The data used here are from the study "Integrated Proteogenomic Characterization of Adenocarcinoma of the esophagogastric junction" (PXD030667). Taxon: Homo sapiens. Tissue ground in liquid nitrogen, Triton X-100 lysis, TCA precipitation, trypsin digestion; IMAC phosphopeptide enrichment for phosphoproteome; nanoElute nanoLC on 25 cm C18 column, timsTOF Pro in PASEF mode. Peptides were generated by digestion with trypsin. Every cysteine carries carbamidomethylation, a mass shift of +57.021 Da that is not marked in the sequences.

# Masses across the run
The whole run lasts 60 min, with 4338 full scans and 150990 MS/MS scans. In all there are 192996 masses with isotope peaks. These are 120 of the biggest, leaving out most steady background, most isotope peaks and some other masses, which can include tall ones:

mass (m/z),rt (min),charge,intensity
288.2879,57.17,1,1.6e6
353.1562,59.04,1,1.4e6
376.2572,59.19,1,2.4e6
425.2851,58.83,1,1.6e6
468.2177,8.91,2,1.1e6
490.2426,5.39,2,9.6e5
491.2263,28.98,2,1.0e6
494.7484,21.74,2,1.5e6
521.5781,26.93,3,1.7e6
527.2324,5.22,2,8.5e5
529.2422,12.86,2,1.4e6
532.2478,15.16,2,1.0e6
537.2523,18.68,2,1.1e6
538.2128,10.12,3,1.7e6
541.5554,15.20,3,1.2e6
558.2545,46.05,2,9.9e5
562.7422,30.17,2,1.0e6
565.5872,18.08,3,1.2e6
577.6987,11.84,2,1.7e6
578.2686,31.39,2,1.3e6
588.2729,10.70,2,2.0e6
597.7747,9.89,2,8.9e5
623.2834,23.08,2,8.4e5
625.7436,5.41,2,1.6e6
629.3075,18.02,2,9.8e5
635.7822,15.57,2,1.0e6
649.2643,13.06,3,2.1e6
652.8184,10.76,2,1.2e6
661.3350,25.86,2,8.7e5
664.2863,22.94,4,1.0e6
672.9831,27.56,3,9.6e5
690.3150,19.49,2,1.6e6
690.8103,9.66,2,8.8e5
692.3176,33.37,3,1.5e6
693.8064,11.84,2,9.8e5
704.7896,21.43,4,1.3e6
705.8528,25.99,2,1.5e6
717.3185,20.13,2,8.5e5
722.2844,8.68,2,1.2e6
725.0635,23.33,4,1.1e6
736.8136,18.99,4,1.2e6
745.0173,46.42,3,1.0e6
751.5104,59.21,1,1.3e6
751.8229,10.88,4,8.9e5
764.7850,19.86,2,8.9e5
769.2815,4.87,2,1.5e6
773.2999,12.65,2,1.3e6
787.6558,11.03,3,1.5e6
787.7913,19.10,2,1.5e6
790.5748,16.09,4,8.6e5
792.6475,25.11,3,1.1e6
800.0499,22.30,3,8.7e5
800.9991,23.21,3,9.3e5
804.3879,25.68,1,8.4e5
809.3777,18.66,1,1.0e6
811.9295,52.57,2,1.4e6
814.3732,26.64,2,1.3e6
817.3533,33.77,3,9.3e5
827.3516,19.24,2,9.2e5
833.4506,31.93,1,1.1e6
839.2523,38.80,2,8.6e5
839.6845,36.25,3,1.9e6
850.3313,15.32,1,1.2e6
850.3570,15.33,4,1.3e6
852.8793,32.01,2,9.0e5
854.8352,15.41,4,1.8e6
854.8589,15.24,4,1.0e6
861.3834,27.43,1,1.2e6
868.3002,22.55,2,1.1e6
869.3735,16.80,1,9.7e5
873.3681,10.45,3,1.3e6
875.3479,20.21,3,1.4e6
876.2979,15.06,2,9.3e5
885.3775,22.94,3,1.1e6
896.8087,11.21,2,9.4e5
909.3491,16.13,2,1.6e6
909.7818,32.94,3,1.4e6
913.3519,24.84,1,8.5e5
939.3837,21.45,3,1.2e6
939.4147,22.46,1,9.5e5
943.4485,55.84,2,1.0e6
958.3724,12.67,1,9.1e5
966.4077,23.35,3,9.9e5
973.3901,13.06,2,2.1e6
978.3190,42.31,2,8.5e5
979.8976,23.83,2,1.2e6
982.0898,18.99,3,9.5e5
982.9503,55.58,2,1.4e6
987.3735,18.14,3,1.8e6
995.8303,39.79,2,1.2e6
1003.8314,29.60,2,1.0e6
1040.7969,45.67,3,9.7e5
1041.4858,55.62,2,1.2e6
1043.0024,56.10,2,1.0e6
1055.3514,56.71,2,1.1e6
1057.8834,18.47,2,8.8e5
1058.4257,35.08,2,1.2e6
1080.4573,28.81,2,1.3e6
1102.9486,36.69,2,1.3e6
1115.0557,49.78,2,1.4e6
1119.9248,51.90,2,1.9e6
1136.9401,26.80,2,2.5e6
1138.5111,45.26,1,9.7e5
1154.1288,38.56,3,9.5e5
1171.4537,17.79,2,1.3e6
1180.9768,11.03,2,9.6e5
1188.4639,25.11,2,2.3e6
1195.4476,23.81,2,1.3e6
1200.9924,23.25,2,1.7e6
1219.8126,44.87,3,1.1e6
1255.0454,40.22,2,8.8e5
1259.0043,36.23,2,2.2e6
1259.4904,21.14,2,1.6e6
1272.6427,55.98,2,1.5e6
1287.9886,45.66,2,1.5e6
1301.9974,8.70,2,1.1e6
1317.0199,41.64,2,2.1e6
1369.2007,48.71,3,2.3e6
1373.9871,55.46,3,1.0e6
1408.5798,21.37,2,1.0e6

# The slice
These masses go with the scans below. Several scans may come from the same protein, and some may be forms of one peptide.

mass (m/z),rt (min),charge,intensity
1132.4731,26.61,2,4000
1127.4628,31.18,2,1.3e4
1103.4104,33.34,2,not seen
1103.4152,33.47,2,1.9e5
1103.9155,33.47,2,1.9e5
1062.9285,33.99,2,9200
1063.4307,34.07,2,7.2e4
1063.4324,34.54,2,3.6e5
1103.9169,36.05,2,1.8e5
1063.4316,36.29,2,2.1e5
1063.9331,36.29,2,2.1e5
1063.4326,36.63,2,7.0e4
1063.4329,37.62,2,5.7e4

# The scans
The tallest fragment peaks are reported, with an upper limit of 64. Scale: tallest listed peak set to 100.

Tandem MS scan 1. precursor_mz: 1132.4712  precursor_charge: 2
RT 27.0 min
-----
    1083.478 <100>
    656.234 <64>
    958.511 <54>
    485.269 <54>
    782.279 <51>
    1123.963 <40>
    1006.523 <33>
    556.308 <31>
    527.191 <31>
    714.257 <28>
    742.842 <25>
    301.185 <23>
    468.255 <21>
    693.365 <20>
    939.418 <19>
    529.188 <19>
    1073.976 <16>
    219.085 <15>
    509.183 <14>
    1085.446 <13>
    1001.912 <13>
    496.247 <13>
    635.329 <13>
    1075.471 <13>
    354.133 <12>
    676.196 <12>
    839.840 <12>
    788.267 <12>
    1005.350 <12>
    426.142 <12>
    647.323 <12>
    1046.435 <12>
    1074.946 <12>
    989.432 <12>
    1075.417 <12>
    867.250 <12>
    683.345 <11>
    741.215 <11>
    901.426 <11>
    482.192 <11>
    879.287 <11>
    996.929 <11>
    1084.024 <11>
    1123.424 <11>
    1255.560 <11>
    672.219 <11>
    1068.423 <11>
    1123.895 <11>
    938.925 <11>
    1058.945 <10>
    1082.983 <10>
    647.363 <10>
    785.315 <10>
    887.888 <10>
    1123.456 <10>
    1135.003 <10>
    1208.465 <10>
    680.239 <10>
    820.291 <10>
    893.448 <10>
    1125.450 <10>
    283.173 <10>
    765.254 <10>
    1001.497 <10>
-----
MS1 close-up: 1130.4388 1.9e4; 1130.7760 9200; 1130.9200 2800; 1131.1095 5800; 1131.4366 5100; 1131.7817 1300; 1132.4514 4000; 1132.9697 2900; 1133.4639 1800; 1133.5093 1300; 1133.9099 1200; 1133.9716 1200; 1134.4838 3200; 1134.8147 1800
Interpretation: [+42.0106]-MDHTEGS[+79.9663]PAEEPPAHAPSPGK
Certainty: 0.90
From: Recombining binding protein suppressor of hairless (RBPJ, Q06330)
Explained peaks:
-----
    1083.478 <100> parent-H3PO4^2
    656.234 <64> b5
    958.511 <54> y10
    485.269 <54> y5
    782.279 <51> b7-H3PO4
    1123.963 <40> parent-NH3^2
    1006.523 <33> none
    556.308 <31> y6
    527.191 <31> b4
    714.257 <28> none
    742.842 <25> none
    301.185 <23> y3
    468.255 <21> none
    693.365 <20> y7
    939.418 <19> none
    529.188 <19> none
    1073.976 <16> none
    219.085 <15> none
    509.183 <14> b4-H2O
    1085.446 <13> none
    1001.912 <13> none
    496.247 <13> none
    635.329 <13> none
    1075.471 <13> none
    354.133 <12> none
    676.196 <12> none
    839.840 <12> none
    788.267 <12> none
    1005.350 <12> none
    426.142 <12> b3
    647.323 <12> none
    1046.435 <12> none
    1074.946 <12> none
    989.432 <12> none
    1075.417 <12> none
    867.250 <12> none
    683.345 <11> none
    741.215 <11> none
    901.426 <11> none
    482.192 <11> none
    879.287 <11> none
    996.929 <11> none
    1084.024 <11> none
    1123.424 <11> none
    1255.560 <11> none
    672.219 <11> none
    1068.423 <11> none
    1123.895 <11> none
    938.925 <11> none
    1058.945 <10> none
    1082.983 <10> none
    647.363 <10> none
    785.315 <10> none
    887.888 <10> none
    1123.456 <10> parent-H2O^2
    1135.003 <10> none
    1208.465 <10> b11-H3PO4
    680.239 <10> none
    820.291 <10> none
    893.448 <10> none
    1125.450 <10> none
    283.173 <10> y3-H2O
    765.254 <10> none
    1001.497 <10> none
-----

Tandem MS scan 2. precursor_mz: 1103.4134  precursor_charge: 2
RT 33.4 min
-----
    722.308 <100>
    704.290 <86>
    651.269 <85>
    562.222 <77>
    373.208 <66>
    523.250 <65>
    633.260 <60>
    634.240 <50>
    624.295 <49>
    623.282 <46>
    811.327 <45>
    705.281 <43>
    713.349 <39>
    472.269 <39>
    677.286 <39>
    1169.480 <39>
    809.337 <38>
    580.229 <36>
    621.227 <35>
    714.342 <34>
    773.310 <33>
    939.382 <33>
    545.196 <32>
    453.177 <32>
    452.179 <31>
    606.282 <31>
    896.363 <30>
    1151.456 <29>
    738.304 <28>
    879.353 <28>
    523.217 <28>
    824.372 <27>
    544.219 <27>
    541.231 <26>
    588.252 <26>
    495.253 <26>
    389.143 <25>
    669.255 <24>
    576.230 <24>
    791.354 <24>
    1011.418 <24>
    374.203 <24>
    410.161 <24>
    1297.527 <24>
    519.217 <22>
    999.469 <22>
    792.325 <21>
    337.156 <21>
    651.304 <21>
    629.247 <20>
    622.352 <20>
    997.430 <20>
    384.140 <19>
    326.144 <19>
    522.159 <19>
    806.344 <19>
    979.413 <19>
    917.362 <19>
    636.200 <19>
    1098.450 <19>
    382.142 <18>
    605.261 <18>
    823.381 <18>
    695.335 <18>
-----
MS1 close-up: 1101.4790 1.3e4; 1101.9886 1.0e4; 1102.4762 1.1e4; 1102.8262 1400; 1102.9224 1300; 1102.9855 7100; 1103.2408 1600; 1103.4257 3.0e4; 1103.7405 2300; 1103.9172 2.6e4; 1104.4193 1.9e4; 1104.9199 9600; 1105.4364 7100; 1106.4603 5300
Interpretation: GGSYSQAASSN[+0.9840]S[+79.9663]AQGSDVS[+79.9663]LTA
Certainty: 0.85
Runners-up: another sequence or form (0.15)
From: Putative HLA class I histocompatibility antigen, alpha chain H (HLA-H, P01893)
Explained peaks:
-----
    722.308 <100> b8
    704.290 <86> b8-H2O
    651.269 <85> b7
    562.222 <77> b6-H2O
    373.208 <66> y4-H3PO4
    523.250 <65> none
    633.260 <60> b7-H2O
    634.240 <50> b7-NH3
    624.295 <49> none
    623.282 <46> none
    811.327 <45> y8-H2O
    705.281 <43> b8-NH3
    713.349 <39> none
    472.269 <39> y5-H3PO4
    677.286 <39> none
    1169.480 <39> none
    809.337 <38> b9
    580.229 <36> b6
    621.227 <35> none
    714.342 <34> none
    773.310 <33> none
    939.382 <33> y9-H2O
    545.196 <32> none
    453.177 <32> y4-H2O
    452.179 <31> b5
    606.282 <31> none
    896.363 <30> b10
    1151.456 <29> b13-H3PO4
    738.304 <28> none
    879.353 <28> b10-NH3
    523.217 <28> none
    824.372 <27> none
    544.219 <27> none
    541.231 <26> none
    588.252 <26> none
    495.253 <26> none
    389.143 <25> none
    669.255 <24> none
    576.230 <24> none
    791.354 <24> none
    1011.418 <24> b11
    374.203 <24> none
    410.161 <24> none
    1297.527 <24> none
    519.217 <22> none
    999.469 <22> none
    792.325 <21> b9-NH3
    337.156 <21> none
    651.304 <21> none
    629.247 <20> none
    622.352 <20> none
    997.430 <20> none
    384.140 <19> none
    326.144 <19> none
    522.159 <19> none
    806.344 <19> none
    979.413 <19> none
    917.362 <19> none
    636.200 <19> none
    1098.450 <19> none
    382.142 <18> none
    605.261 <18> none
    823.381 <18> none
    695.335 <18> none
-----

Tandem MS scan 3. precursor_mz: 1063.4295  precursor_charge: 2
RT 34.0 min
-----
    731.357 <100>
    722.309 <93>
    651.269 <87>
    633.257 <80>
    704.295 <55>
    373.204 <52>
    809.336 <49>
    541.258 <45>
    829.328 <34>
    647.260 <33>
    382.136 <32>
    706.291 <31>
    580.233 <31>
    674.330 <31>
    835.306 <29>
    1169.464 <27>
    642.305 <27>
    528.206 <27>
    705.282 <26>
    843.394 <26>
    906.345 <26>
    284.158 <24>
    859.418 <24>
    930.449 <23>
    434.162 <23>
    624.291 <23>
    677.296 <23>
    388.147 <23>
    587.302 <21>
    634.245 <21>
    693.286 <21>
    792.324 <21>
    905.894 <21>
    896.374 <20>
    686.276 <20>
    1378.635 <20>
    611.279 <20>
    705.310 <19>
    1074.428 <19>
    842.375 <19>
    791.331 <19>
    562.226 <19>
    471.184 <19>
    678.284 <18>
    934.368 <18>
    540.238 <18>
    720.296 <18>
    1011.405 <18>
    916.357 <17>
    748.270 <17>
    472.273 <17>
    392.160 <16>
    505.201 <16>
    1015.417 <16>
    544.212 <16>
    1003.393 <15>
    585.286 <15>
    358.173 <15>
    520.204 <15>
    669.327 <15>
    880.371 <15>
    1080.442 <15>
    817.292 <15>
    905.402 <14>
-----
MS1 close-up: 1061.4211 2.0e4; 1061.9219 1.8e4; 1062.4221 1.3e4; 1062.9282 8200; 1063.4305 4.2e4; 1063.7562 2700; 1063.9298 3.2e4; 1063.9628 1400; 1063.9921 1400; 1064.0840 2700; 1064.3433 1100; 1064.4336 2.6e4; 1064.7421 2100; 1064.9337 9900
Compared with scan 2, the neutral mass is about 79.97 Da lighter. Shared peaks include scan 2's b6, b7, b8, b9, b10 and b11.
Interpretation: GGSYSQAASSN[+0.9840]SAQGSDVSLT[+79.9663]A
Certainty: 0.60
Runners-up: GGSYSQAASSNSAQGSDVS[+79.9663]LTA isolated at M+1 (0.30)
From: Putative HLA class I histocompatibility antigen, alpha chain H (HLA-H, P01893)
Explained peaks (first sequence):
-----
    731.357 <100> y8-H3PO4
    722.309 <93> b8
    651.269 <87> b7
    633.257 <80> b7-H2O
    704.295 <55> b8-H2O
    373.204 <52> y4-H3PO4
    809.336 <49> b9
    541.258 <45> none
    829.328 <34> y8
    647.260 <33> none
    382.136 <32> internal SLT[+79.9663]
    706.291 <31> none
    580.233 <31> b6
    674.330 <31> y7-H3PO4
    835.306 <29> none
    1169.464 <27> b13
    642.305 <27> none
    528.206 <27> none
    705.282 <26> b8-NH3
    843.394 <26> none
    906.345 <26> none
    284.158 <24> none
    859.418 <24> y9-H3PO4
    930.449 <23> y10-H3PO4
    434.162 <23> b5-H2O
    624.291 <23> none
    677.296 <23> none
    388.147 <23> internal QGSD
    587.302 <21> y6-H3PO4
    634.245 <21> b7-NH3
    693.286 <21> none
    792.324 <21> b9-NH3
    905.894 <21> none
    896.374 <20> b10
    686.276 <20> none
    1378.635 <20> none
    611.279 <20> none
    705.310 <19> none
    1074.428 <19> none
    842.375 <19> none
    791.331 <19> b9-H2O
    562.226 <19> b6-H2O
    471.184 <19> y4
    678.284 <18> none
    934.368 <18> none
    540.238 <18> none
    720.296 <18> none
    1011.405 <18> b11
    916.357 <17> none
    748.270 <17> none
    472.273 <17> y5-H3PO4
    392.160 <16> none
    505.201 <16> none
    1015.417 <16> none
    544.212 <16> none
    1003.393 <15> none
    585.286 <15> none
    358.173 <15> internal SQAA
    520.204 <15> none
    669.327 <15> none
    880.371 <15> none
    1080.442 <15> none
    817.292 <15> none
    905.402 <14> none
-----

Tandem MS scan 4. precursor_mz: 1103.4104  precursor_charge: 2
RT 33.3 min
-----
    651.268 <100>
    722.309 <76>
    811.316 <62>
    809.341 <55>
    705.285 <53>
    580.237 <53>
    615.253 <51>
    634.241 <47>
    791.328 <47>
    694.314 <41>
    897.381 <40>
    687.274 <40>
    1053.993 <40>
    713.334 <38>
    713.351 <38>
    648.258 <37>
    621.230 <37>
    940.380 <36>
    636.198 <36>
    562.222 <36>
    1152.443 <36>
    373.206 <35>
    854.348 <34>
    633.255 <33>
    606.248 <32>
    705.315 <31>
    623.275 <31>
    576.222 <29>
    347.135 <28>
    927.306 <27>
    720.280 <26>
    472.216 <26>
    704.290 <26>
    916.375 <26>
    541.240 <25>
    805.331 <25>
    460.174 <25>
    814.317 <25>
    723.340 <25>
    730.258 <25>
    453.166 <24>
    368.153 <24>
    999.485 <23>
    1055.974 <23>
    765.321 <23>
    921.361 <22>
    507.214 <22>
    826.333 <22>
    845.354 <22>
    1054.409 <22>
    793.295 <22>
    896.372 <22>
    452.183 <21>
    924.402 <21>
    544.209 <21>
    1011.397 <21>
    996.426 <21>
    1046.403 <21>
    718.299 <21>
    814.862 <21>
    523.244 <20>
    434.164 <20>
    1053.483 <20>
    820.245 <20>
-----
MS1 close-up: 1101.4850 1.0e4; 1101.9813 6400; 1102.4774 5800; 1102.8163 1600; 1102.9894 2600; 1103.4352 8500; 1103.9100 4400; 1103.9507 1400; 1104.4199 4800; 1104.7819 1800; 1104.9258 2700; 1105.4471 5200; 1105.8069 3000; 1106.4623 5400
Interpretation: GGSYSQAASSNS[+79.9663]AQGSDVS[+79.9663]LTA isolated at M+1
Certainty: 0.45
Runners-up: GGSYSQAASSNS[+79.9663]AQGS[+79.9663]DVSLTA isolated at M+1 (0.15); GGSYSQAASSNS[+79.9663]AQGSDVSLT[+79.9663]A isolated at M+1 (0.10); GGSYSQAASSN[+0.9840]SAQGSDVS[+79.9663]LT[+79.9663]A (0.10)
From: Putative HLA class I histocompatibility antigen, alpha chain H (HLA-H, P01893)
Explained peaks (first sequence):
-----
    651.268 <100> b7
    722.309 <76> b8
    811.316 <62> y8-H2O
    809.341 <55> b9
    705.285 <53> b8-NH3
    580.237 <53> b6
    615.253 <51> none
    634.241 <47> b7-NH3
    791.328 <47> b9-H2O
    694.314 <41> a8
    897.381 <40> b10 isotope
    687.274 <40> none
    1053.993 <40> none
    713.334 <38> none
    713.351 <38> none
    648.258 <37> none
    621.230 <37> none
    940.380 <36> none
    636.198 <36> none
    562.222 <36> b6-H2O
    1152.443 <36> none
    373.206 <35> y4-H3PO4
    854.348 <34> none
    633.255 <33> b7-H2O
    606.248 <32> none
    705.315 <31> none
    623.275 <31> a7
    576.222 <29> none
    347.135 <28> b4-H2O
    927.306 <27> none
    720.280 <26> none
    472.216 <26> none
    704.290 <26> b8-H2O
    916.375 <26> none
    541.240 <25> none
    805.331 <25> none
    460.174 <25> none
    814.317 <25> none
    723.340 <25> none
    730.258 <25> none
    453.166 <24> y4-H2O
    368.153 <24> none
    999.485 <23> none
    1055.974 <23> none
    765.321 <23> none
    921.361 <22> none
    507.214 <22> none
    826.333 <22> none
    845.354 <22> none
    1054.409 <22> none
    793.295 <22> none
    896.372 <22> b10
    452.183 <21> b5
    924.402 <21> none
    544.209 <21> none
    1011.397 <21> y10-NH3
    996.426 <21> none
    1046.403 <21> none
    718.299 <21> none
    814.862 <21> none
    523.244 <20> none
    434.164 <20> b5-H2O
    1053.483 <20> none
    820.245 <20> none
-----

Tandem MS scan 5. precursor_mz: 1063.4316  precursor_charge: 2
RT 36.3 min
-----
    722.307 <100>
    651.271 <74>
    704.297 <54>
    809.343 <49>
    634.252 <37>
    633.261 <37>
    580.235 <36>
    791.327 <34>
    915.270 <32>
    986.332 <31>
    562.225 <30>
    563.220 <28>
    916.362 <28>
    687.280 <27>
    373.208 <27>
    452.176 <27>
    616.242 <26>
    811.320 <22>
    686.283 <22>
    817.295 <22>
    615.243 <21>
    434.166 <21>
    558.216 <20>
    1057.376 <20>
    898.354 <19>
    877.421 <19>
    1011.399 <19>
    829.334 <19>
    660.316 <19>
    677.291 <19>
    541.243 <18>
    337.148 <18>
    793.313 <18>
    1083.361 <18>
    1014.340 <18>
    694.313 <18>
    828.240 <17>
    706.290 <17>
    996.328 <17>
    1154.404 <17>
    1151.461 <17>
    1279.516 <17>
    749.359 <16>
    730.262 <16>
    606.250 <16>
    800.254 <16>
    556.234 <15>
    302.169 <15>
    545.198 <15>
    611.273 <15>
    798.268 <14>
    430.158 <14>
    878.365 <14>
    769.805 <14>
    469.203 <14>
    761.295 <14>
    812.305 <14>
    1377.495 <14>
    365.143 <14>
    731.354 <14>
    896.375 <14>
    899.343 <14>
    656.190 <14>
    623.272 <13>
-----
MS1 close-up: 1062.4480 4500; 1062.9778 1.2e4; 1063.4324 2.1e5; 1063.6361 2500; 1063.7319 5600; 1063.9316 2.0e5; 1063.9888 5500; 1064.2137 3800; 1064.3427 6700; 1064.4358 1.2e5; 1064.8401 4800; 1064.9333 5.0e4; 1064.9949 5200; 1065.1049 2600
Against scan 2, this peptide measures about 79.96 Da lighter. Shared peaks include scan 2's b5, b6, b7, b8, b9, b10 and b11.
Interpretation: GGSYSQAASSN[+0.9840]S[+79.9663]AQGSDVSLTA
Certainty: 0.90
From: Putative HLA class I histocompatibility antigen, alpha chain H (HLA-H, P01893)
Explained peaks:
-----
    722.307 <100> b8
    651.271 <74> b7
    704.297 <54> b8-H2O
    809.343 <49> b9
    634.252 <37> b7-NH3
    633.261 <37> b7-H2O
    580.235 <36> b6
    791.327 <34> b9-H2O
    915.270 <32> none
    986.332 <31> none
    562.225 <30> b6-H2O
    563.220 <28> none
    916.362 <28> none
    687.280 <27> none
    373.208 <27> y4-H2O
    452.176 <27> b5
    616.242 <26> none
    811.320 <22> none
    686.283 <22> none
    817.295 <22> none
    615.243 <21> none
    434.166 <21> b5-H2O
    558.216 <20> none
    1057.376 <20> none
    898.354 <19> none
    877.421 <19> y9
    1011.399 <19> b11
    829.334 <19> none
    660.316 <19> none
    677.291 <19> none
    541.243 <18> none
    337.148 <18> a4
    793.313 <18> none
    1083.361 <18> none
    1014.340 <18> none
    694.313 <18> a8
    828.240 <17> none
    706.290 <17> none
    996.328 <17> none
    1154.404 <17> none
    1151.461 <17> b13-H3PO4
    1279.516 <17> b14-H3PO4
    749.359 <16> y8
    730.262 <16> none
    606.250 <16> none
    800.254 <16> none
    556.234 <15> none
    302.169 <15> internal SLT
    545.198 <15> none
    611.273 <15> none
    798.268 <14> none
    430.158 <14> none
    878.365 <14> b10-H2O
    769.805 <14> none
    469.203 <14> none
    761.295 <14> none
    812.305 <14> none
    1377.495 <14> b14
    365.143 <14> b4
    731.354 <14> y8-H2O
    896.375 <14> b10
    899.343 <14> none
    656.190 <14> none
    623.272 <13> a7
-----

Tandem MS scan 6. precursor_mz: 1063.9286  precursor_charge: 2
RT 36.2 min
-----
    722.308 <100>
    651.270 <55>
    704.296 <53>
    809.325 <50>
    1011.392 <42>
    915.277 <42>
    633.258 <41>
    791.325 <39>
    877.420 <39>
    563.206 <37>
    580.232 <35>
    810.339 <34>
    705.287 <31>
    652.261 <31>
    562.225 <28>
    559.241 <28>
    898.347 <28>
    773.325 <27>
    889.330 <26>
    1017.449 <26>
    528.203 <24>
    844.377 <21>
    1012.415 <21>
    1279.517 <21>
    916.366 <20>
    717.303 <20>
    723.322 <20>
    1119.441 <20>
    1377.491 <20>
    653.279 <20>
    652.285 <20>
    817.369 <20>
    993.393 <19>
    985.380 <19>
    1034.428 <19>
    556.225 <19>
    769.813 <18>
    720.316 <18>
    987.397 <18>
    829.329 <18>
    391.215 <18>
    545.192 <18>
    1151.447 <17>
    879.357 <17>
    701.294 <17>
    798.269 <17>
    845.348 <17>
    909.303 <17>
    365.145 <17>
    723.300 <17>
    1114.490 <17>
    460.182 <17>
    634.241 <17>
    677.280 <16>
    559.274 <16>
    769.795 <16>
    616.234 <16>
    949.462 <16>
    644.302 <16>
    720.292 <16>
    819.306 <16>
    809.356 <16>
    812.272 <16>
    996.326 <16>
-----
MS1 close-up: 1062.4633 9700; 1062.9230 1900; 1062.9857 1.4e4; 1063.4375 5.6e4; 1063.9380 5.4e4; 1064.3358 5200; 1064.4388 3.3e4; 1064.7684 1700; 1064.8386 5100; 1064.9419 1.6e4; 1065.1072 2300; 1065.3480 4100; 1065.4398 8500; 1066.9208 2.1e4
Interpretation: GGSYSQAAS[+79.9663]SN[+0.9840]SAQGSDVSLTA isolated at M+1
Certainty: 0.85
Runners-up: another sequence or form (0.15)
From: Putative HLA class I histocompatibility antigen, alpha chain H (HLA-H, P01893)
Explained peaks:
-----
    722.308 <100> b8
    651.270 <55> b7
    704.296 <53> b8-H2O
    809.325 <50> none
    1011.392 <42> none
    915.277 <42> none
    633.258 <41> b7-H2O
    791.325 <39> b9-H3PO4
    877.420 <39> y9
    563.206 <37> b6-NH3
    580.232 <35> b6
    810.339 <34> none
    705.287 <31> b8-NH3
    652.261 <31> none
    562.225 <28> b6-H2O
    559.241 <28> none
    898.347 <28> none
    773.325 <27> none
    889.330 <26> none
    1017.449 <26> none
    528.203 <24> none
    844.377 <21> none
    1012.415 <21> none
    1279.517 <21> b14-H3PO4
    916.366 <20> none
    717.303 <20> none
    723.322 <20> none
    1119.441 <20> none
    1377.491 <20> b14
    653.279 <20> none
    652.285 <20> none
    817.369 <20> none
    993.393 <19> b11-H3PO4
    985.380 <19> none
    1034.428 <19> none
    556.225 <19> none
    769.813 <18> none
    720.316 <18> none
    987.397 <18> none
    829.329 <18> none
    391.215 <18> y4
    545.192 <18> none
    1151.447 <17> b13-H3PO4
    879.357 <17> none
    701.294 <17> none
    798.269 <17> none
    845.348 <17> none
    909.303 <17> none
    365.145 <17> b4
    723.300 <17> none
    1114.490 <17> none
    460.182 <17> none
    634.241 <17> b7-NH3
    677.280 <16> none
    559.274 <16> none
    769.795 <16> none
    616.234 <16> none
    949.462 <16> none
    644.302 <16> none
    720.292 <16> none
    819.306 <16> none
    809.356 <16> none
    812.272 <16> none
    996.326 <16> none
-----

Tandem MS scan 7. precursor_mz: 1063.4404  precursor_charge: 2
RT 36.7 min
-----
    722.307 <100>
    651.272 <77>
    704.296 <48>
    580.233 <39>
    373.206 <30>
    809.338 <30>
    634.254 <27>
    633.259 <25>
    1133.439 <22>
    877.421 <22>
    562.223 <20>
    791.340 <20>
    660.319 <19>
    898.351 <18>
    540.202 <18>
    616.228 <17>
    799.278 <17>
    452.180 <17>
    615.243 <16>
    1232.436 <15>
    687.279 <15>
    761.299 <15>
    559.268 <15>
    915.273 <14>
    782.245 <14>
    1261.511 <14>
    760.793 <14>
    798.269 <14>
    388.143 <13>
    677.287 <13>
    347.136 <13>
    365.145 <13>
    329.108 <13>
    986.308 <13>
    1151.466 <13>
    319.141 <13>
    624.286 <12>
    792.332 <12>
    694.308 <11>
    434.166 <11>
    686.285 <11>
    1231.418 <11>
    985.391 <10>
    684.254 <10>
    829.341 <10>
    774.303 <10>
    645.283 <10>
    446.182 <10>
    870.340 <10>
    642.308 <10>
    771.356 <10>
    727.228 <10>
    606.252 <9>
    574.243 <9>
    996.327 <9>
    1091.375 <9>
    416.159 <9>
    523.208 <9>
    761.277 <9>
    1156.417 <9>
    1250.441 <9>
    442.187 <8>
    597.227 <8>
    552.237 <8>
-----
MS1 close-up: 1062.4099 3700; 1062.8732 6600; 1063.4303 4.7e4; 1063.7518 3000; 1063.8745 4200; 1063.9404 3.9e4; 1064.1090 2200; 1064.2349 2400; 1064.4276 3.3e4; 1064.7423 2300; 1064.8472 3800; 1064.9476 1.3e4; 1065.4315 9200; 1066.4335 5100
Interpretation: GGSYSQAASSNS[+79.9663]AQGSDVSLTA isolated at M+1
Certainty: 0.40
Runners-up: GGSYSQAASS[+79.9663]N[+0.9840]SAQGSDVSLTA (0.40); another sequence or form (0.20)
From: Putative HLA class I histocompatibility antigen, alpha chain H (HLA-H, P01893), if the peptide is right
Explained peaks (first sequence):
-----
    722.307 <100> b8
    651.272 <77> b7
    704.296 <48> b8-H2O
    580.233 <39> b6
    373.206 <30> y4-H2O
    809.338 <30> b9
    634.254 <27> none
    633.259 <25> b7-H2O
    1133.439 <22> none
    877.421 <22> y9
    562.223 <20> b6-H2O
    791.340 <20> none
    660.319 <19> none
    898.351 <18> none
    540.202 <18> none
    616.228 <17> none
    799.278 <17> none
    452.180 <17> b5
    615.243 <16> none
    1232.436 <15> none
    687.279 <15> none
    761.299 <15> none
    559.268 <15> none
    915.273 <14> none
    782.245 <14> none
    1261.511 <14> none
    760.793 <14> none
    798.269 <14> none
    388.143 <13> internal QGSD
    677.287 <13> none
    347.136 <13> b4-H2O
    365.145 <13> b4
    329.108 <13> none
    986.308 <13> none
    1151.466 <13> none
    319.141 <13> none
    624.286 <12> none
    792.332 <12> none
    694.308 <11> a8
    434.166 <11> b5-H2O
    686.285 <11> none
    1231.418 <11> b13-NH3
    985.391 <10> none
    684.254 <10> none
    829.341 <10> none
    774.303 <10> none
    645.283 <10> none
    446.182 <10> none
    870.340 <10> none
    642.308 <10> none
    771.356 <10> none
    727.228 <10> none
    606.252 <9> none
    574.243 <9> none
    996.327 <9> none
    1091.375 <9> none
    416.159 <9> none
    523.208 <9> none
    761.277 <9> none
    1156.417 <9> none
    1250.441 <9> none
    442.187 <8> none
    597.227 <8> none
    552.237 <8> a6
-----

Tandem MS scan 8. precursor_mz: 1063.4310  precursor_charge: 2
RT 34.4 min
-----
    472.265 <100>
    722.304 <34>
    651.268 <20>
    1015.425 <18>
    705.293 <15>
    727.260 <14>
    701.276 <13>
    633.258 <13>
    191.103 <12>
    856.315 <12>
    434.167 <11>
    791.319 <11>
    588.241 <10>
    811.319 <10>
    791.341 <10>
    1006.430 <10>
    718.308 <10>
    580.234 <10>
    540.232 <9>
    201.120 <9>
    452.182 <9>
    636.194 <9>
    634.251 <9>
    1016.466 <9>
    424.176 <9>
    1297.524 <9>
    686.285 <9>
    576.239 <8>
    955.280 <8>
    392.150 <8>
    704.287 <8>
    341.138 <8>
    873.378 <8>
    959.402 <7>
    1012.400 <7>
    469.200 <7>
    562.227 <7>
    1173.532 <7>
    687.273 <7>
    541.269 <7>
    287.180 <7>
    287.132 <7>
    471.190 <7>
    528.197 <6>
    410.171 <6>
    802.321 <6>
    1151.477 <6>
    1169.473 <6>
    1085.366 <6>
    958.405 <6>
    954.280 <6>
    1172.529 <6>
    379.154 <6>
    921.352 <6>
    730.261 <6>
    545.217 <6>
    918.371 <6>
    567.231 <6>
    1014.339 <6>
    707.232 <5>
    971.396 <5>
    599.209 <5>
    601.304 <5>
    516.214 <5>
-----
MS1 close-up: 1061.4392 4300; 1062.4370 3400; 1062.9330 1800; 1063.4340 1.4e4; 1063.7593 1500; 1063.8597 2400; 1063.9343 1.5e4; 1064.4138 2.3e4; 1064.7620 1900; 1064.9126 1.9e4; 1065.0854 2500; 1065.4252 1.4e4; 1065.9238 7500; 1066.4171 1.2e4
Same precursor as scan 5, but 2 min earlier. A modification may sit on another residue here, which would move the fragments between the two sites. The peaks in common include that scan's b5, b6, b7 and b8.
Interpretation: GGSYSQAASSN[+0.9840]SAQGSDVS[+79.9663]LTA
Certainty: 0.85
Runners-up: another sequence or form (0.15)
From: Putative HLA class I histocompatibility antigen, alpha chain H (HLA-H, P01893)
Explained peaks:
-----
    472.265 <100> none
    722.304 <34> b8
    651.268 <20> b7
    1015.425 <18> none
    705.293 <15> b8-NH3
    727.260 <14> none
    701.276 <13> none
    633.258 <13> b7-H2O
    191.103 <12> y2
    856.315 <12> none
    434.167 <11> b5-H2O
    791.319 <11> none
    588.241 <10> none
    811.319 <10> y8-H2O
    791.341 <10> b9-H2O
    1006.430 <10> none
    718.308 <10> none
    580.234 <10> b6
    540.232 <9> none
    201.120 <9> none
    452.182 <9> b5
    636.194 <9> none
    634.251 <9> b7-NH3
    1016.466 <9> none
    424.176 <9> none
    1297.524 <9> b14
    686.285 <9> none
    576.239 <8> none
    955.280 <8> none
    392.150 <8> none
    704.287 <8> b8-H2O
    341.138 <8> none
    873.378 <8> none
    959.402 <7> none
    1012.400 <7> none
    469.200 <7> none
    562.227 <7> b6-H2O
    1173.532 <7> none
    687.273 <7> none
    541.269 <7> none
    287.180 <7> none
    287.132 <7> internal SQA
    471.190 <7> y4
    528.197 <6> none
    410.171 <6> none
    802.321 <6> none
    1151.477 <6> b13-H2O
    1169.473 <6> b13
    1085.366 <6> none
    958.405 <6> none
    954.280 <6> none
    1172.529 <6> none
    379.154 <6> none
    921.352 <6> none
    730.261 <6> none
    545.217 <6> none
    918.371 <6> none
    567.231 <6> none
    1014.339 <6> none
    707.232 <5> none
    971.396 <5> none
    599.209 <5> none
    601.304 <5> none
    516.214 <5> none
-----

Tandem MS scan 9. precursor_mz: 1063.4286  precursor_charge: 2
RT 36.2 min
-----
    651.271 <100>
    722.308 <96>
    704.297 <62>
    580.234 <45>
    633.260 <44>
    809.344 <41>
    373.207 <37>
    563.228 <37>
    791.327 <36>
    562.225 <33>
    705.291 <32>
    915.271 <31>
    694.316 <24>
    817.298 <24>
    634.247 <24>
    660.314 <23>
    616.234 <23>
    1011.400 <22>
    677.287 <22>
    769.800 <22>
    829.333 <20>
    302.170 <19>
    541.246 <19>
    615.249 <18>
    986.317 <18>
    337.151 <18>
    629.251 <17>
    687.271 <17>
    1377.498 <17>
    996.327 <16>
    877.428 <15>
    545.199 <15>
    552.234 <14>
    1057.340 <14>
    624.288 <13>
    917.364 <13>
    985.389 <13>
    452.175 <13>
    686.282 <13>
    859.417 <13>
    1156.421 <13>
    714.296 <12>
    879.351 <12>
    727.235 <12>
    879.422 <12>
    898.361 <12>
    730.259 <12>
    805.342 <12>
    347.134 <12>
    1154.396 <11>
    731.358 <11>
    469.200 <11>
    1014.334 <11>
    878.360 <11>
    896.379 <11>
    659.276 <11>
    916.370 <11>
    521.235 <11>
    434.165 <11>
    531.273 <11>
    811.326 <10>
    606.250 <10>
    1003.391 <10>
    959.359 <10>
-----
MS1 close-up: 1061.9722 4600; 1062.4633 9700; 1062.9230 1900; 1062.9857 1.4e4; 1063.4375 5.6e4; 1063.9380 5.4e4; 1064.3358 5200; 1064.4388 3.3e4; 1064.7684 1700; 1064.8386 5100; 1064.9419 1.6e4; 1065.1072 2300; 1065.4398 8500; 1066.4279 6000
The same precursor as scan 8, but 2 min later. A modification may sit on another residue here, which would move the fragments between the two sites. Shared peaks include scan 8's b5, b6, b7 and b8.
Interpretation: GGSYSQAASSN[+0.9840]S[+79.9663]AQGSDVSLTA
Certainty: 0.75
Runners-up: GGSYSQAASSNSAQGSDVS[+79.9663]LTA isolated at M+1 (0.10); another sequence or form (0.15)
From: Putative HLA class I histocompatibility antigen, alpha chain H (HLA-H, P01893)
Explained peaks (first sequence):
-----
    651.271 <100> b7
    722.308 <96> b8
    704.297 <62> b8-H2O
    580.234 <45> b6
    633.260 <44> b7-H2O
    809.344 <41> b9
    373.207 <37> y4-H2O
    563.228 <37> none
    791.327 <36> b9-H2O
    562.225 <33> b6-H2O
    705.291 <32> b8-NH3
    915.271 <31> none
    694.316 <24> a8
    817.298 <24> none
    634.247 <24> b7-NH3
    660.314 <23> none
    616.234 <23> none
    1011.400 <22> b11
    677.287 <22> none
    769.800 <22> none
    829.333 <20> none
    302.170 <19> internal SLT
    541.246 <19> none
    615.249 <18> none
    986.317 <18> none
    337.151 <18> none
    629.251 <17> none
    687.271 <17> none
    1377.498 <17> b14
    996.327 <16> none
    877.428 <15> y9
    545.199 <15> none
    552.234 <14> none
    1057.340 <14> none
    624.288 <13> none
    917.364 <13> none
    985.389 <13> none
    452.175 <13> b5
    686.282 <13> none
    859.417 <13> y9-H2O
    1156.421 <13> none
    714.296 <12> none
    879.351 <12> b10-NH3
    727.235 <12> none
    879.422 <12> none
    898.361 <12> none
    730.259 <12> none
    805.342 <12> none
    347.134 <12> b4-H2O
    1154.396 <11> none
    731.358 <11> y8-H2O
    469.200 <11> none
    1014.334 <11> none
    878.360 <11> b10-H2O
    896.379 <11> b10
    659.276 <11> none
    916.370 <11> none
    521.235 <11> none
    434.165 <11> b5-H2O
    531.273 <11> none
    811.326 <10> none
    606.250 <10> none
    1003.391 <10> none
    959.359 <10> none
-----

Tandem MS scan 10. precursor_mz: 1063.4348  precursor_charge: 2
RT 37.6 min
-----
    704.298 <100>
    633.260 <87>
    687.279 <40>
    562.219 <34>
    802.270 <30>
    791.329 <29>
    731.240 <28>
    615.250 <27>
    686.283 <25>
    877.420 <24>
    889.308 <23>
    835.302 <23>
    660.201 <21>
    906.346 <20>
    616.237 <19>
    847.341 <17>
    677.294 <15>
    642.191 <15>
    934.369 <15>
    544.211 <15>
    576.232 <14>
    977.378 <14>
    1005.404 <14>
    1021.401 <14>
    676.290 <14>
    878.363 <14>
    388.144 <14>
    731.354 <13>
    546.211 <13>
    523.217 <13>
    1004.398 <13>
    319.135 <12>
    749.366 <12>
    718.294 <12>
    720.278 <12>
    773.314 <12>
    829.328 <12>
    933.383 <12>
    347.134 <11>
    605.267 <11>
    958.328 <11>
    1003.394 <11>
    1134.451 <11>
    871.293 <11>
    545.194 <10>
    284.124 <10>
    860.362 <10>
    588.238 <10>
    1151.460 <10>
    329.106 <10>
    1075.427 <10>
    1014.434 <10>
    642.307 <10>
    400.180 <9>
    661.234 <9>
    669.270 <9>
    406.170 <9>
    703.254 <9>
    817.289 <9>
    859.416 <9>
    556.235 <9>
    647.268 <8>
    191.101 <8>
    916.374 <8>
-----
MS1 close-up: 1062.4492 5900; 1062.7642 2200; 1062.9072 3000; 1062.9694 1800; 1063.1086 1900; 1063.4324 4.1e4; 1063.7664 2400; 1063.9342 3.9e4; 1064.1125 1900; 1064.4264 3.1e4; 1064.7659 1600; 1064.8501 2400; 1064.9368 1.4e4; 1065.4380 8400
Interpretation: GGS[+79.9663]YSQAASSN[+0.9840]SAQGSDVSLTA
Certainty: 0.70
Runners-up: GGS[+79.9663]YSQAASSNSAQGSDVSLTA isolated at M+1 (0.10); GGSYS[+79.9663]QAASSNSAQGSDVSLTA isolated at M+1 (0.05)
From: Putative HLA class I histocompatibility antigen, alpha chain H (HLA-H, P01893)
Explained peaks (first sequence):
-----
    704.298 <100> b8-H3PO4
    633.260 <87> b7-H3PO4
    687.279 <40> none
    562.219 <34> b6-H3PO4
    802.270 <30> b8
    791.329 <29> b9-H3PO4
    731.240 <28> b7
    615.250 <27> none
    686.283 <25> none
    877.420 <24> y9
    889.308 <23> b9
    835.302 <23> none
    660.201 <21> b6
    906.346 <20> none
    616.237 <19> none
    847.341 <17> none
    677.294 <15> none
    642.191 <15> b6-H2O
    934.369 <15> none
    544.211 <15> none
    576.232 <14> none
    977.378 <14> none
    1005.404 <14> none
    1021.401 <14> none
    676.290 <14> none
    878.363 <14> b10-H3PO4
    388.144 <14> internal QGSD
    731.354 <13> y8-H2O
    546.211 <13> none
    523.217 <13> none
    1004.398 <13> none
    319.135 <12> none
    749.366 <12> y8
    718.294 <12> none
    720.278 <12> none
    773.314 <12> none
    829.328 <12> none
    933.383 <12> none
    347.134 <11> b4-H3PO4
    605.267 <11> none
    958.328 <11> b10-H2O
    1003.394 <11> none
    1134.451 <11> none
    871.293 <11> b9-H2O
    545.194 <10> none
    284.124 <10> none
    860.362 <10> none
    588.238 <10> none
    1151.460 <10> b13-H3PO4
    329.106 <10> none
    1075.427 <10> none
    1014.434 <10> parent-H3PO4^2
    642.307 <10> none
    400.180 <9> none
    661.234 <9> none
    669.270 <9> none
    406.170 <9> none
    703.254 <9> none
    817.289 <9> none
    859.416 <9> y9-H2O
    556.235 <9> none
    647.268 <8> none
    191.101 <8> y2
    916.374 <8> none
-----

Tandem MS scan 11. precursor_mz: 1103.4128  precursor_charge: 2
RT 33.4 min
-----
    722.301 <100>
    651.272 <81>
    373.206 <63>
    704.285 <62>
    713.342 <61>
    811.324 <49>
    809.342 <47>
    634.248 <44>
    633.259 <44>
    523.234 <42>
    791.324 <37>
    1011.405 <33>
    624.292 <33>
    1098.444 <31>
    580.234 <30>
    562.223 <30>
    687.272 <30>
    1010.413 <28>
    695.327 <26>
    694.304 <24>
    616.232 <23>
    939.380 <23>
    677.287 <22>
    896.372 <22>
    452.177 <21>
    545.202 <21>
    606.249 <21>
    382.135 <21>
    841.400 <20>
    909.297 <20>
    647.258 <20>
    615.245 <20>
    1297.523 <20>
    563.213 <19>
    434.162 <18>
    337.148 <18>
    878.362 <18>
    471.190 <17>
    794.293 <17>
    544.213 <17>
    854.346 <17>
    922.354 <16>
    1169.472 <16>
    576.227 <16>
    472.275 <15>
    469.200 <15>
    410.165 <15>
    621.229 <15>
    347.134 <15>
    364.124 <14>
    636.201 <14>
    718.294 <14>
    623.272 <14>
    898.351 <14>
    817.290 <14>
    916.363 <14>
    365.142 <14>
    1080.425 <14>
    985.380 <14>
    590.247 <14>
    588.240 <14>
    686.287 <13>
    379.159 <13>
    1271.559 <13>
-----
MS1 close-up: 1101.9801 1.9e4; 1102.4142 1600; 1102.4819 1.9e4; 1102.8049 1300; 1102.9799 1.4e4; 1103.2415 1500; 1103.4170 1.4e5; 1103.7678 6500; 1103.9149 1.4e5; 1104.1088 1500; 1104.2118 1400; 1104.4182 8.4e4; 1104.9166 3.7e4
Same precursor as scan 2 and at about the same time. A modification may sit on another residue here, which would move the fragments between the two sites. The peaks in common include scan 2's b5, b6, b7, b8, b9, b10 and b11.
Interpretation: GGSYSQAASSN[+0.9840]SAQGS[+79.9663]DVS[+79.9663]LTA
Certainty: 0.90
From: Putative HLA class I histocompatibility antigen, alpha chain H (HLA-H, P01893)
Explained peaks:
-----
    722.301 <100> b8
    651.272 <81> b7
    373.206 <63> y4-H3PO4
    704.285 <62> none
    713.342 <61> none
    811.324 <49> y8-H3PO4
    809.342 <47> b9
    634.248 <44> b7-NH3
    633.259 <44> b7-H2O
    523.234 <42> none
    791.324 <37> b9-H2O
    1011.405 <33> b11
    624.292 <33> none
    1098.444 <31> b12
    580.234 <30> b6
    562.223 <30> b6-H2O
    687.272 <30> none
    1010.413 <28> y10-H3PO4
    695.327 <26> none
    694.304 <24> none
    616.232 <23> none
    939.380 <23> y9-H3PO4
    677.287 <22> none
    896.372 <22> b10
    452.177 <21> b5
    545.202 <21> none
    606.249 <21> none
    382.135 <21> internal S[+79.9663]LT
    841.400 <20> none
    909.297 <20> y8
    647.258 <20> none
    615.245 <20> none
    1297.523 <20> b14
    563.213 <19> b6-NH3
    434.162 <18> b5-H2O
    337.148 <18> a4
    878.362 <18> b10-H2O
    471.190 <17> y4
    794.293 <17> none
    544.213 <17> none
    854.346 <17> none
    922.354 <16> none
    1169.472 <16> b13
    576.227 <16> none
    472.275 <15> y5-H3PO4
    469.200 <15> none
    410.165 <15> none
    621.229 <15> none
    347.134 <15> b4-H2O
    364.124 <14> internal S[+79.9663]LT-H2O
    636.201 <14> none
    718.294 <14> none
    623.272 <14> a7
    898.351 <14> none
    817.290 <14> none
    916.363 <14> none
    365.142 <14> b4
    1080.425 <14> b12-H2O
    985.380 <14> none
    590.247 <14> none
    588.240 <14> none
    686.287 <13> none
    379.159 <13> internal YSQ
    1271.559 <13> none
-----

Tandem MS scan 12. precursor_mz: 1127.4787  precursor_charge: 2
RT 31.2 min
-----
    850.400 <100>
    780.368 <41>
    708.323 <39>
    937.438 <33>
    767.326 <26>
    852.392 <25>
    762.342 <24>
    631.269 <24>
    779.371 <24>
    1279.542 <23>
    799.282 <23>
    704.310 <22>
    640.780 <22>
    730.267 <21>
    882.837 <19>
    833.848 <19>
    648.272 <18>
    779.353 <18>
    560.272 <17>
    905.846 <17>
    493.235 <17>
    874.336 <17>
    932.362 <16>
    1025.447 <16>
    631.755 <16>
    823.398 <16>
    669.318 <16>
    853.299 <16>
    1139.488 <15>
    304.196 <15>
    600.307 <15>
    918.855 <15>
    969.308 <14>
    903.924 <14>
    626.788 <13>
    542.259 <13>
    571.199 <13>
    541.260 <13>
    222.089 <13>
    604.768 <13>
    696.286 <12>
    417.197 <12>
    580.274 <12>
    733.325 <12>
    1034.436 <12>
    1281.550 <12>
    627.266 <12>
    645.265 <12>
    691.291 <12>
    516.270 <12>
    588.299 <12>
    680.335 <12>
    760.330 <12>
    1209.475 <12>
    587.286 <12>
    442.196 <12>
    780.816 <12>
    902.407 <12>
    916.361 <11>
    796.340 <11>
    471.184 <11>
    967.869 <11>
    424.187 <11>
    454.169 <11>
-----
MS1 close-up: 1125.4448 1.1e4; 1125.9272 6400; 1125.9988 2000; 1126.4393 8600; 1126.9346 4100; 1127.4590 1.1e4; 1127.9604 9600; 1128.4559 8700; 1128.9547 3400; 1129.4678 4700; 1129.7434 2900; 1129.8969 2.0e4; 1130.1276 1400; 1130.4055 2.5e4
Interpretation: KGGSYSQAASSNSAQGSDVS[+79.9663]LTA isolated at M+1
Certainty: 0.40
Runners-up: KGGSYSQAASSN[+0.9840]SAQGSDVSLT[+79.9663]A (0.20); KGGSYSQAASSNS[+79.9663]AQGSDVSLTA isolated at M+1 (0.05); another sequence or form (0.35)
From: Putative HLA class I histocompatibility antigen, alpha chain H (HLA-H, P01893), if the peptide is right
Explained peaks (first sequence):
-----
    850.400 <100> b9
    780.368 <41> b8 isotope
    708.323 <39> b7
    937.438 <33> b10
    767.326 <26> none
    852.392 <25> none
    762.342 <24> b8-NH3
    631.269 <24> none
    779.371 <24> b8
    1279.542 <23> b14-NH3
    799.282 <23> none
    704.310 <22> b15-NH3^2
    640.780 <22> none
    730.267 <21> none
    882.837 <19> none
    833.848 <19> b18-NH3^2
    648.272 <18> none
    779.353 <18> none
    560.272 <17> none
    905.846 <17> none
    493.235 <17> b5
    874.336 <17> none
    932.362 <16> none
    1025.447 <16> none
    631.755 <16> none
    823.398 <16> none
    669.318 <16> none
    853.299 <16> none
    1139.488 <15> none
    304.196 <15> none
    600.307 <15> none
    918.855 <15> none
    969.308 <14> none
    903.924 <14> none
    626.788 <13> none
    542.259 <13> none
    571.199 <13> none
    541.260 <13> none
    222.089 <13> none
    604.768 <13> b13-NH3^2
    696.286 <12> none
    417.197 <12> none
    580.274 <12> b6
    733.325 <12> none
    1034.436 <12> none
    1281.550 <12> none
    627.266 <12> none
    645.265 <12> none
    691.291 <12> none
    516.270 <12> none
    588.299 <12> none
    680.335 <12> a7
    760.330 <12> none
    1209.475 <12> none
    587.286 <12> none
    442.196 <12> none
    780.816 <12> none
    902.407 <12> none
    916.361 <11> none
    796.340 <11> none
    471.184 <11> y4
    967.869 <11> none
    424.187 <11> none
    454.169 <11> none
-----

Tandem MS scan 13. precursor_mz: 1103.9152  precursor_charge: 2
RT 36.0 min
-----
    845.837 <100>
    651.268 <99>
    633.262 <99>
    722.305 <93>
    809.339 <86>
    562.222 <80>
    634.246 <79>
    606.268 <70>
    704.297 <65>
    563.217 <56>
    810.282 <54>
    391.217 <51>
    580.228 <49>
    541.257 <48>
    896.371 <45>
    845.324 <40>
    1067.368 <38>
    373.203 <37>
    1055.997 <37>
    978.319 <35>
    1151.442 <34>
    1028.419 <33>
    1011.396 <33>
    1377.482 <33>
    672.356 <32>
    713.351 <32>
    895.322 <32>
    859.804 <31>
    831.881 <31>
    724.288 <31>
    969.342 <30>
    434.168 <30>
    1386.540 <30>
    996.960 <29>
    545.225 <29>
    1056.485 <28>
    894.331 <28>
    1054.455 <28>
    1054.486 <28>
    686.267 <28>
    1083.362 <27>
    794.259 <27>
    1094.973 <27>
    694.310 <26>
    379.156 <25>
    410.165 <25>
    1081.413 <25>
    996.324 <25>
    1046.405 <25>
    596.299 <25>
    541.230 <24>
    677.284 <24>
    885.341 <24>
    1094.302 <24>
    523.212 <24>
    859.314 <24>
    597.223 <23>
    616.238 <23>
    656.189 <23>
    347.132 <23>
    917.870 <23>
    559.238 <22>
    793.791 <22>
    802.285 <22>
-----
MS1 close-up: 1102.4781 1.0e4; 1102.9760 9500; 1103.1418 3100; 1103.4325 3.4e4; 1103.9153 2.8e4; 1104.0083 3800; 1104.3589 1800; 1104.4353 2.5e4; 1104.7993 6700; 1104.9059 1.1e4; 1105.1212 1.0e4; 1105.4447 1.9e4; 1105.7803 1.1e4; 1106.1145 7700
Interpretation: GGSYSQAASSN[+0.9840]S[+79.9663]AQGS[+79.9663]DVSLTA isolated at M+1
Certainty: 0.90
From: Putative HLA class I histocompatibility antigen, alpha chain H (HLA-H, P01893)
Explained peaks:
-----
    845.837 <100> none
    651.268 <99> b7
    633.262 <99> b7-H2O
    722.305 <93> b8
    809.339 <86> b9
    562.222 <80> b6-H2O
    634.246 <79> b7-NH3
    606.268 <70> none
    704.297 <65> b8-H2O
    563.217 <56> none
    810.282 <54> none
    391.217 <51> y4
    580.228 <49> b6
    541.257 <48> none
    896.371 <45> b10
    845.324 <40> none
    1067.368 <38> none
    373.203 <37> y4-H2O
    1055.997 <37> none
    978.319 <35> none
    1151.442 <34> b13-H3PO4
    1028.419 <33> y10
    1011.396 <33> b11
    1377.482 <33> b14
    672.356 <32> none
    713.351 <32> none
    895.322 <32> none
    859.804 <31> none
    831.881 <31> none
    724.288 <31> none
    969.342 <30> none
    434.168 <30> b5-H2O
    1386.540 <30> y14-H3PO4
    996.960 <29> none
    545.225 <29> none
    1056.485 <28> none
    894.331 <28> none
    1054.455 <28> none
    1054.486 <28> none
    686.267 <28> none
    1083.362 <27> none
    794.259 <27> none
    1094.973 <27> none
    694.310 <26> a8
    379.156 <25> internal YSQ
    410.165 <25> none
    1081.413 <25> none
    996.324 <25> none
    1046.405 <25> none
    596.299 <25> none
    541.230 <24> none
    677.284 <24> none
    885.341 <24> none
    1094.302 <24> none
    523.212 <24> none
    859.314 <24> none
    597.223 <23> none
    616.238 <23> none
    656.189 <23> none
    347.132 <23> b4-H2O
    917.870 <23> none
    559.238 <22> none
    793.791 <22> none
    802.285 <22> none
-----

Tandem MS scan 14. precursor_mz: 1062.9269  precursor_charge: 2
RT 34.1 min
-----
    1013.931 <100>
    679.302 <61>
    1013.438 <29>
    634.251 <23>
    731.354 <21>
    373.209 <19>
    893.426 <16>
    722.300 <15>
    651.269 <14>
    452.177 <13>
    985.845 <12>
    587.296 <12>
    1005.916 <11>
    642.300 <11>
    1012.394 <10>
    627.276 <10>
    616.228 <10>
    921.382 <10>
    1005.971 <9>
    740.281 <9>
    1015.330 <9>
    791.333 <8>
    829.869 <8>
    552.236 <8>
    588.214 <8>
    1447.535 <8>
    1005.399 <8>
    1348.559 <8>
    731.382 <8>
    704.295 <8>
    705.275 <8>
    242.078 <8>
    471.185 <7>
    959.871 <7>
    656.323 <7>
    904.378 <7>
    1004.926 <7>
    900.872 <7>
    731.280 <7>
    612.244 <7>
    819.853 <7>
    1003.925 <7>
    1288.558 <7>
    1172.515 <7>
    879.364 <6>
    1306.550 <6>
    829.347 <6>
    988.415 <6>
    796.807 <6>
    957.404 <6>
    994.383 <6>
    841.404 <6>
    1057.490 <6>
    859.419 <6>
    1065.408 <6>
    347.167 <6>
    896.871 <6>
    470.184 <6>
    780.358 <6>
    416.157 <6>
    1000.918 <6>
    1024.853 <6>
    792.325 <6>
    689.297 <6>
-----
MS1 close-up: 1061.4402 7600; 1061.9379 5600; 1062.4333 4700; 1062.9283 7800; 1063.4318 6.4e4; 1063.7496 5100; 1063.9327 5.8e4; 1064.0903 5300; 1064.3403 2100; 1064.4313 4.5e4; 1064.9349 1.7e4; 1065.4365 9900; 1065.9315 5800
Against scan 8, the neutral mass is about 1.01 Da lighter. The peaks in common include scan 8's b5, b7, b8 and y4.
Interpretation: GGSYSQAASSNSAQGSDVS[+79.9663]LTA
Certainty: 0.85
Runners-up: GGSYSQAASSNSAQGSDVSLT[+79.9663]A (0.05)
Same sequence; the site is what is uncertain.
From: Putative HLA class I histocompatibility antigen, alpha chain H (HLA-H, P01893)
Explained peaks (first sequence):
-----
    1013.931 <100> parent-H3PO4^2
    679.302 <61> none
    1013.438 <29> none
    634.251 <23> b7-NH3
    731.354 <21> y8-H3PO4
    373.209 <19> y4-H3PO4
    893.426 <16> none
    722.300 <15> b8
    651.269 <14> b7
    452.177 <13> b5
    985.845 <12> none
    587.296 <12> y6-H3PO4
    1005.916 <11> none
    642.300 <11> none
    1012.394 <10> none
    627.276 <10> none
    616.228 <10> none
    921.382 <10> none
    1005.971 <9> none
    740.281 <9> none
    1015.330 <9> none
    791.333 <8> b9-H2O
    829.869 <8> none
    552.236 <8> y5-H2O
    588.214 <8> none
    1447.535 <8> none
    1005.399 <8> none
    1348.559 <8> none
    731.382 <8> none
    704.295 <8> b8-H2O
    705.275 <8> b8-NH3
    242.078 <8> none
    471.185 <7> y4
    959.871 <7> none
    656.323 <7> none
    904.378 <7> none
    1004.926 <7> none
    900.872 <7> none
    731.280 <7> none
    612.244 <7> none
    819.853 <7> none
    1003.925 <7> none
    1288.558 <7> none
    1172.515 <7> none
    879.364 <6> b10-NH3
    1306.550 <6> none
    829.347 <6> y8
    988.415 <6> none
    796.807 <6> none
    957.404 <6> y9
    994.383 <6> none
    841.404 <6> none
    1057.490 <6> none
    859.419 <6> y9-H3PO4
    1065.408 <6> none
    347.167 <6> none
    896.871 <6> none
    470.184 <6> none
    780.358 <6> none
    416.157 <6> none
    1000.918 <6> none
    1024.853 <6> none
    792.325 <6> b9-NH3
    689.297 <6> none
-----

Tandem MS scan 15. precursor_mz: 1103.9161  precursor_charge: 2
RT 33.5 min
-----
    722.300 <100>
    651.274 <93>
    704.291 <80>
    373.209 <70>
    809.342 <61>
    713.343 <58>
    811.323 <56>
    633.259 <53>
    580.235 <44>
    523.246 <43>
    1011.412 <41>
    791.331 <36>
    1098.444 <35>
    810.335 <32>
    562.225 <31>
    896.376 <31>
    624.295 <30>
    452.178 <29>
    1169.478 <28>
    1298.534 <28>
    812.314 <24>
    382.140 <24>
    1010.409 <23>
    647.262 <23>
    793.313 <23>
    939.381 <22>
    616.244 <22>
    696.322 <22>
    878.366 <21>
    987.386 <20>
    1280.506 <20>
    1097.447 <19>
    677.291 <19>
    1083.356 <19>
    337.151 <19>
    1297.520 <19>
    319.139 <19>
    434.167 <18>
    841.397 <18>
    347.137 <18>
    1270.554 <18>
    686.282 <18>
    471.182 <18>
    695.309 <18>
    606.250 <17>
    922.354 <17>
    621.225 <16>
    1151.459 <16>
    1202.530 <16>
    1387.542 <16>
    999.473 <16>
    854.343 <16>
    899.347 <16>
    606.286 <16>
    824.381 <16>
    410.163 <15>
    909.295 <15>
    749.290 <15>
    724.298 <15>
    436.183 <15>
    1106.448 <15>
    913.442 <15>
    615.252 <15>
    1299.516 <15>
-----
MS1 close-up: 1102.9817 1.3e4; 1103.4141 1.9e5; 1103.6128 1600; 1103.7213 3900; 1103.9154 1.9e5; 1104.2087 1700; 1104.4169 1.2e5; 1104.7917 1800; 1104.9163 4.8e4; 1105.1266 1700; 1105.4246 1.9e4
Interpretation: GGSYSQAASSN[+0.9840]SAQGS[+79.9663]DVS[+79.9663]LTA isolated at M+1
Certainty: 0.90
From: Putative HLA class I histocompatibility antigen, alpha chain H (HLA-H, P01893)
Explained peaks:
-----
    722.300 <100> b8
    651.274 <93> b7
    704.291 <80> b8-H2O
    373.209 <70> y4-H3PO4
    809.342 <61> b9
    713.343 <58> none
    811.323 <56> y8-H3PO4
    633.259 <53> b7-H2O
    580.235 <44> b6
    523.246 <43> none
    1011.412 <41> b11
    791.331 <36> b9-H2O
    1098.444 <35> b12
    810.335 <32> none
    562.225 <31> b6-H2O
    896.376 <31> b10
    624.295 <30> none
    452.178 <29> b5
    1169.478 <28> b13
    1298.534 <28> b14 isotope
    812.314 <24> none
    382.140 <24> internal S[+79.9663]LT
    1010.409 <23> y10-H3PO4
    647.262 <23> none
    793.313 <23> none
    939.381 <22> y9-H3PO4
    616.244 <22> none
    696.322 <22> none
    878.366 <21> b10-H2O
    987.386 <20> none
    1280.506 <20> b14-NH3
    1097.447 <19> y11-H3PO4
    677.291 <19> none
    1083.356 <19> none
    337.151 <19> none
    1297.520 <19> b14
    319.139 <19> none
    434.167 <18> b5-H2O
    841.397 <18> none
    347.137 <18> b4-H2O
    1270.554 <18> none
    686.282 <18> none
    471.182 <18> y4
    695.309 <18> none
    606.250 <17> none
    922.354 <17> none
    621.225 <16> none
    1151.459 <16> b13-H2O
    1202.530 <16> none
    1387.542 <16> none
    999.473 <16> none
    854.343 <16> none
    899.347 <16> none
    606.286 <16> none
    824.381 <16> none
    410.163 <15> none
    909.295 <15> y8
    749.290 <15> none
    724.298 <15> none
    436.183 <15> none
    1106.448 <15> none
    913.442 <15> none
    615.252 <15> none
    1299.516 <15> y13-H3PO4
-----

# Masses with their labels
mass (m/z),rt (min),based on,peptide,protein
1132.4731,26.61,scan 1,[+42.0106]-MDHTEGS[+79.9663]PAEEPPAHAPSPGK,RBPJ
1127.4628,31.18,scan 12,KGGSYSQAASSNSAQGSDVS[+79.9663]LTA isolated at M+1 (only a guess),"HLA-H, if the peptide is right"
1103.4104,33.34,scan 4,GGSYSQAASSNS[+79.9663]AQGSDVS[+79.9663]LTA isolated at M+1 (modification uncertain),HLA-H
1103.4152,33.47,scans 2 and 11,GGSYSQAASSN[+0.9840]SAQGS[+79.9663]DVS[+79.9663]LTA,HLA-H
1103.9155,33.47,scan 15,GGSYSQAASSN[+0.9840]SAQGS[+79.9663]DVS[+79.9663]LTA isolated at M+1,HLA-H
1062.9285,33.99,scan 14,GGSYSQAASSNSAQGSDVS[+79.9663]LTA (site uncertain),HLA-H
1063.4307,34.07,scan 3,GGSYSQAASSN[+0.9840]SAQGSDVSLT[+79.9663]A (modification uncertain),HLA-H
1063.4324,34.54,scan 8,GGSYSQAASSN[+0.9840]SAQGSDVS[+79.9663]LTA,HLA-H
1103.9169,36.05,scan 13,GGSYSQAASSN[+0.9840]S[+79.9663]AQGS[+79.9663]DVSLTA isolated at M+1,HLA-H
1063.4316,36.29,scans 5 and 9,GGSYSQAASSN[+0.9840]S[+79.9663]AQGSDVSLTA,HLA-H
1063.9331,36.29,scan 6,GGSYSQAAS[+79.9663]SN[+0.9840]SAQGSDVSLTA isolated at M+1,HLA-H
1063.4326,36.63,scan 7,GGSYSQAASSNS[+79.9663]AQGSDVSLTA isolated at M+1 (only a guess),"HLA-H, if the peptide is right"
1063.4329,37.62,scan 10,GGS[+79.9663]YSQAASSN[+0.9840]SAQGSDVSLTA (modification uncertain),HLA-H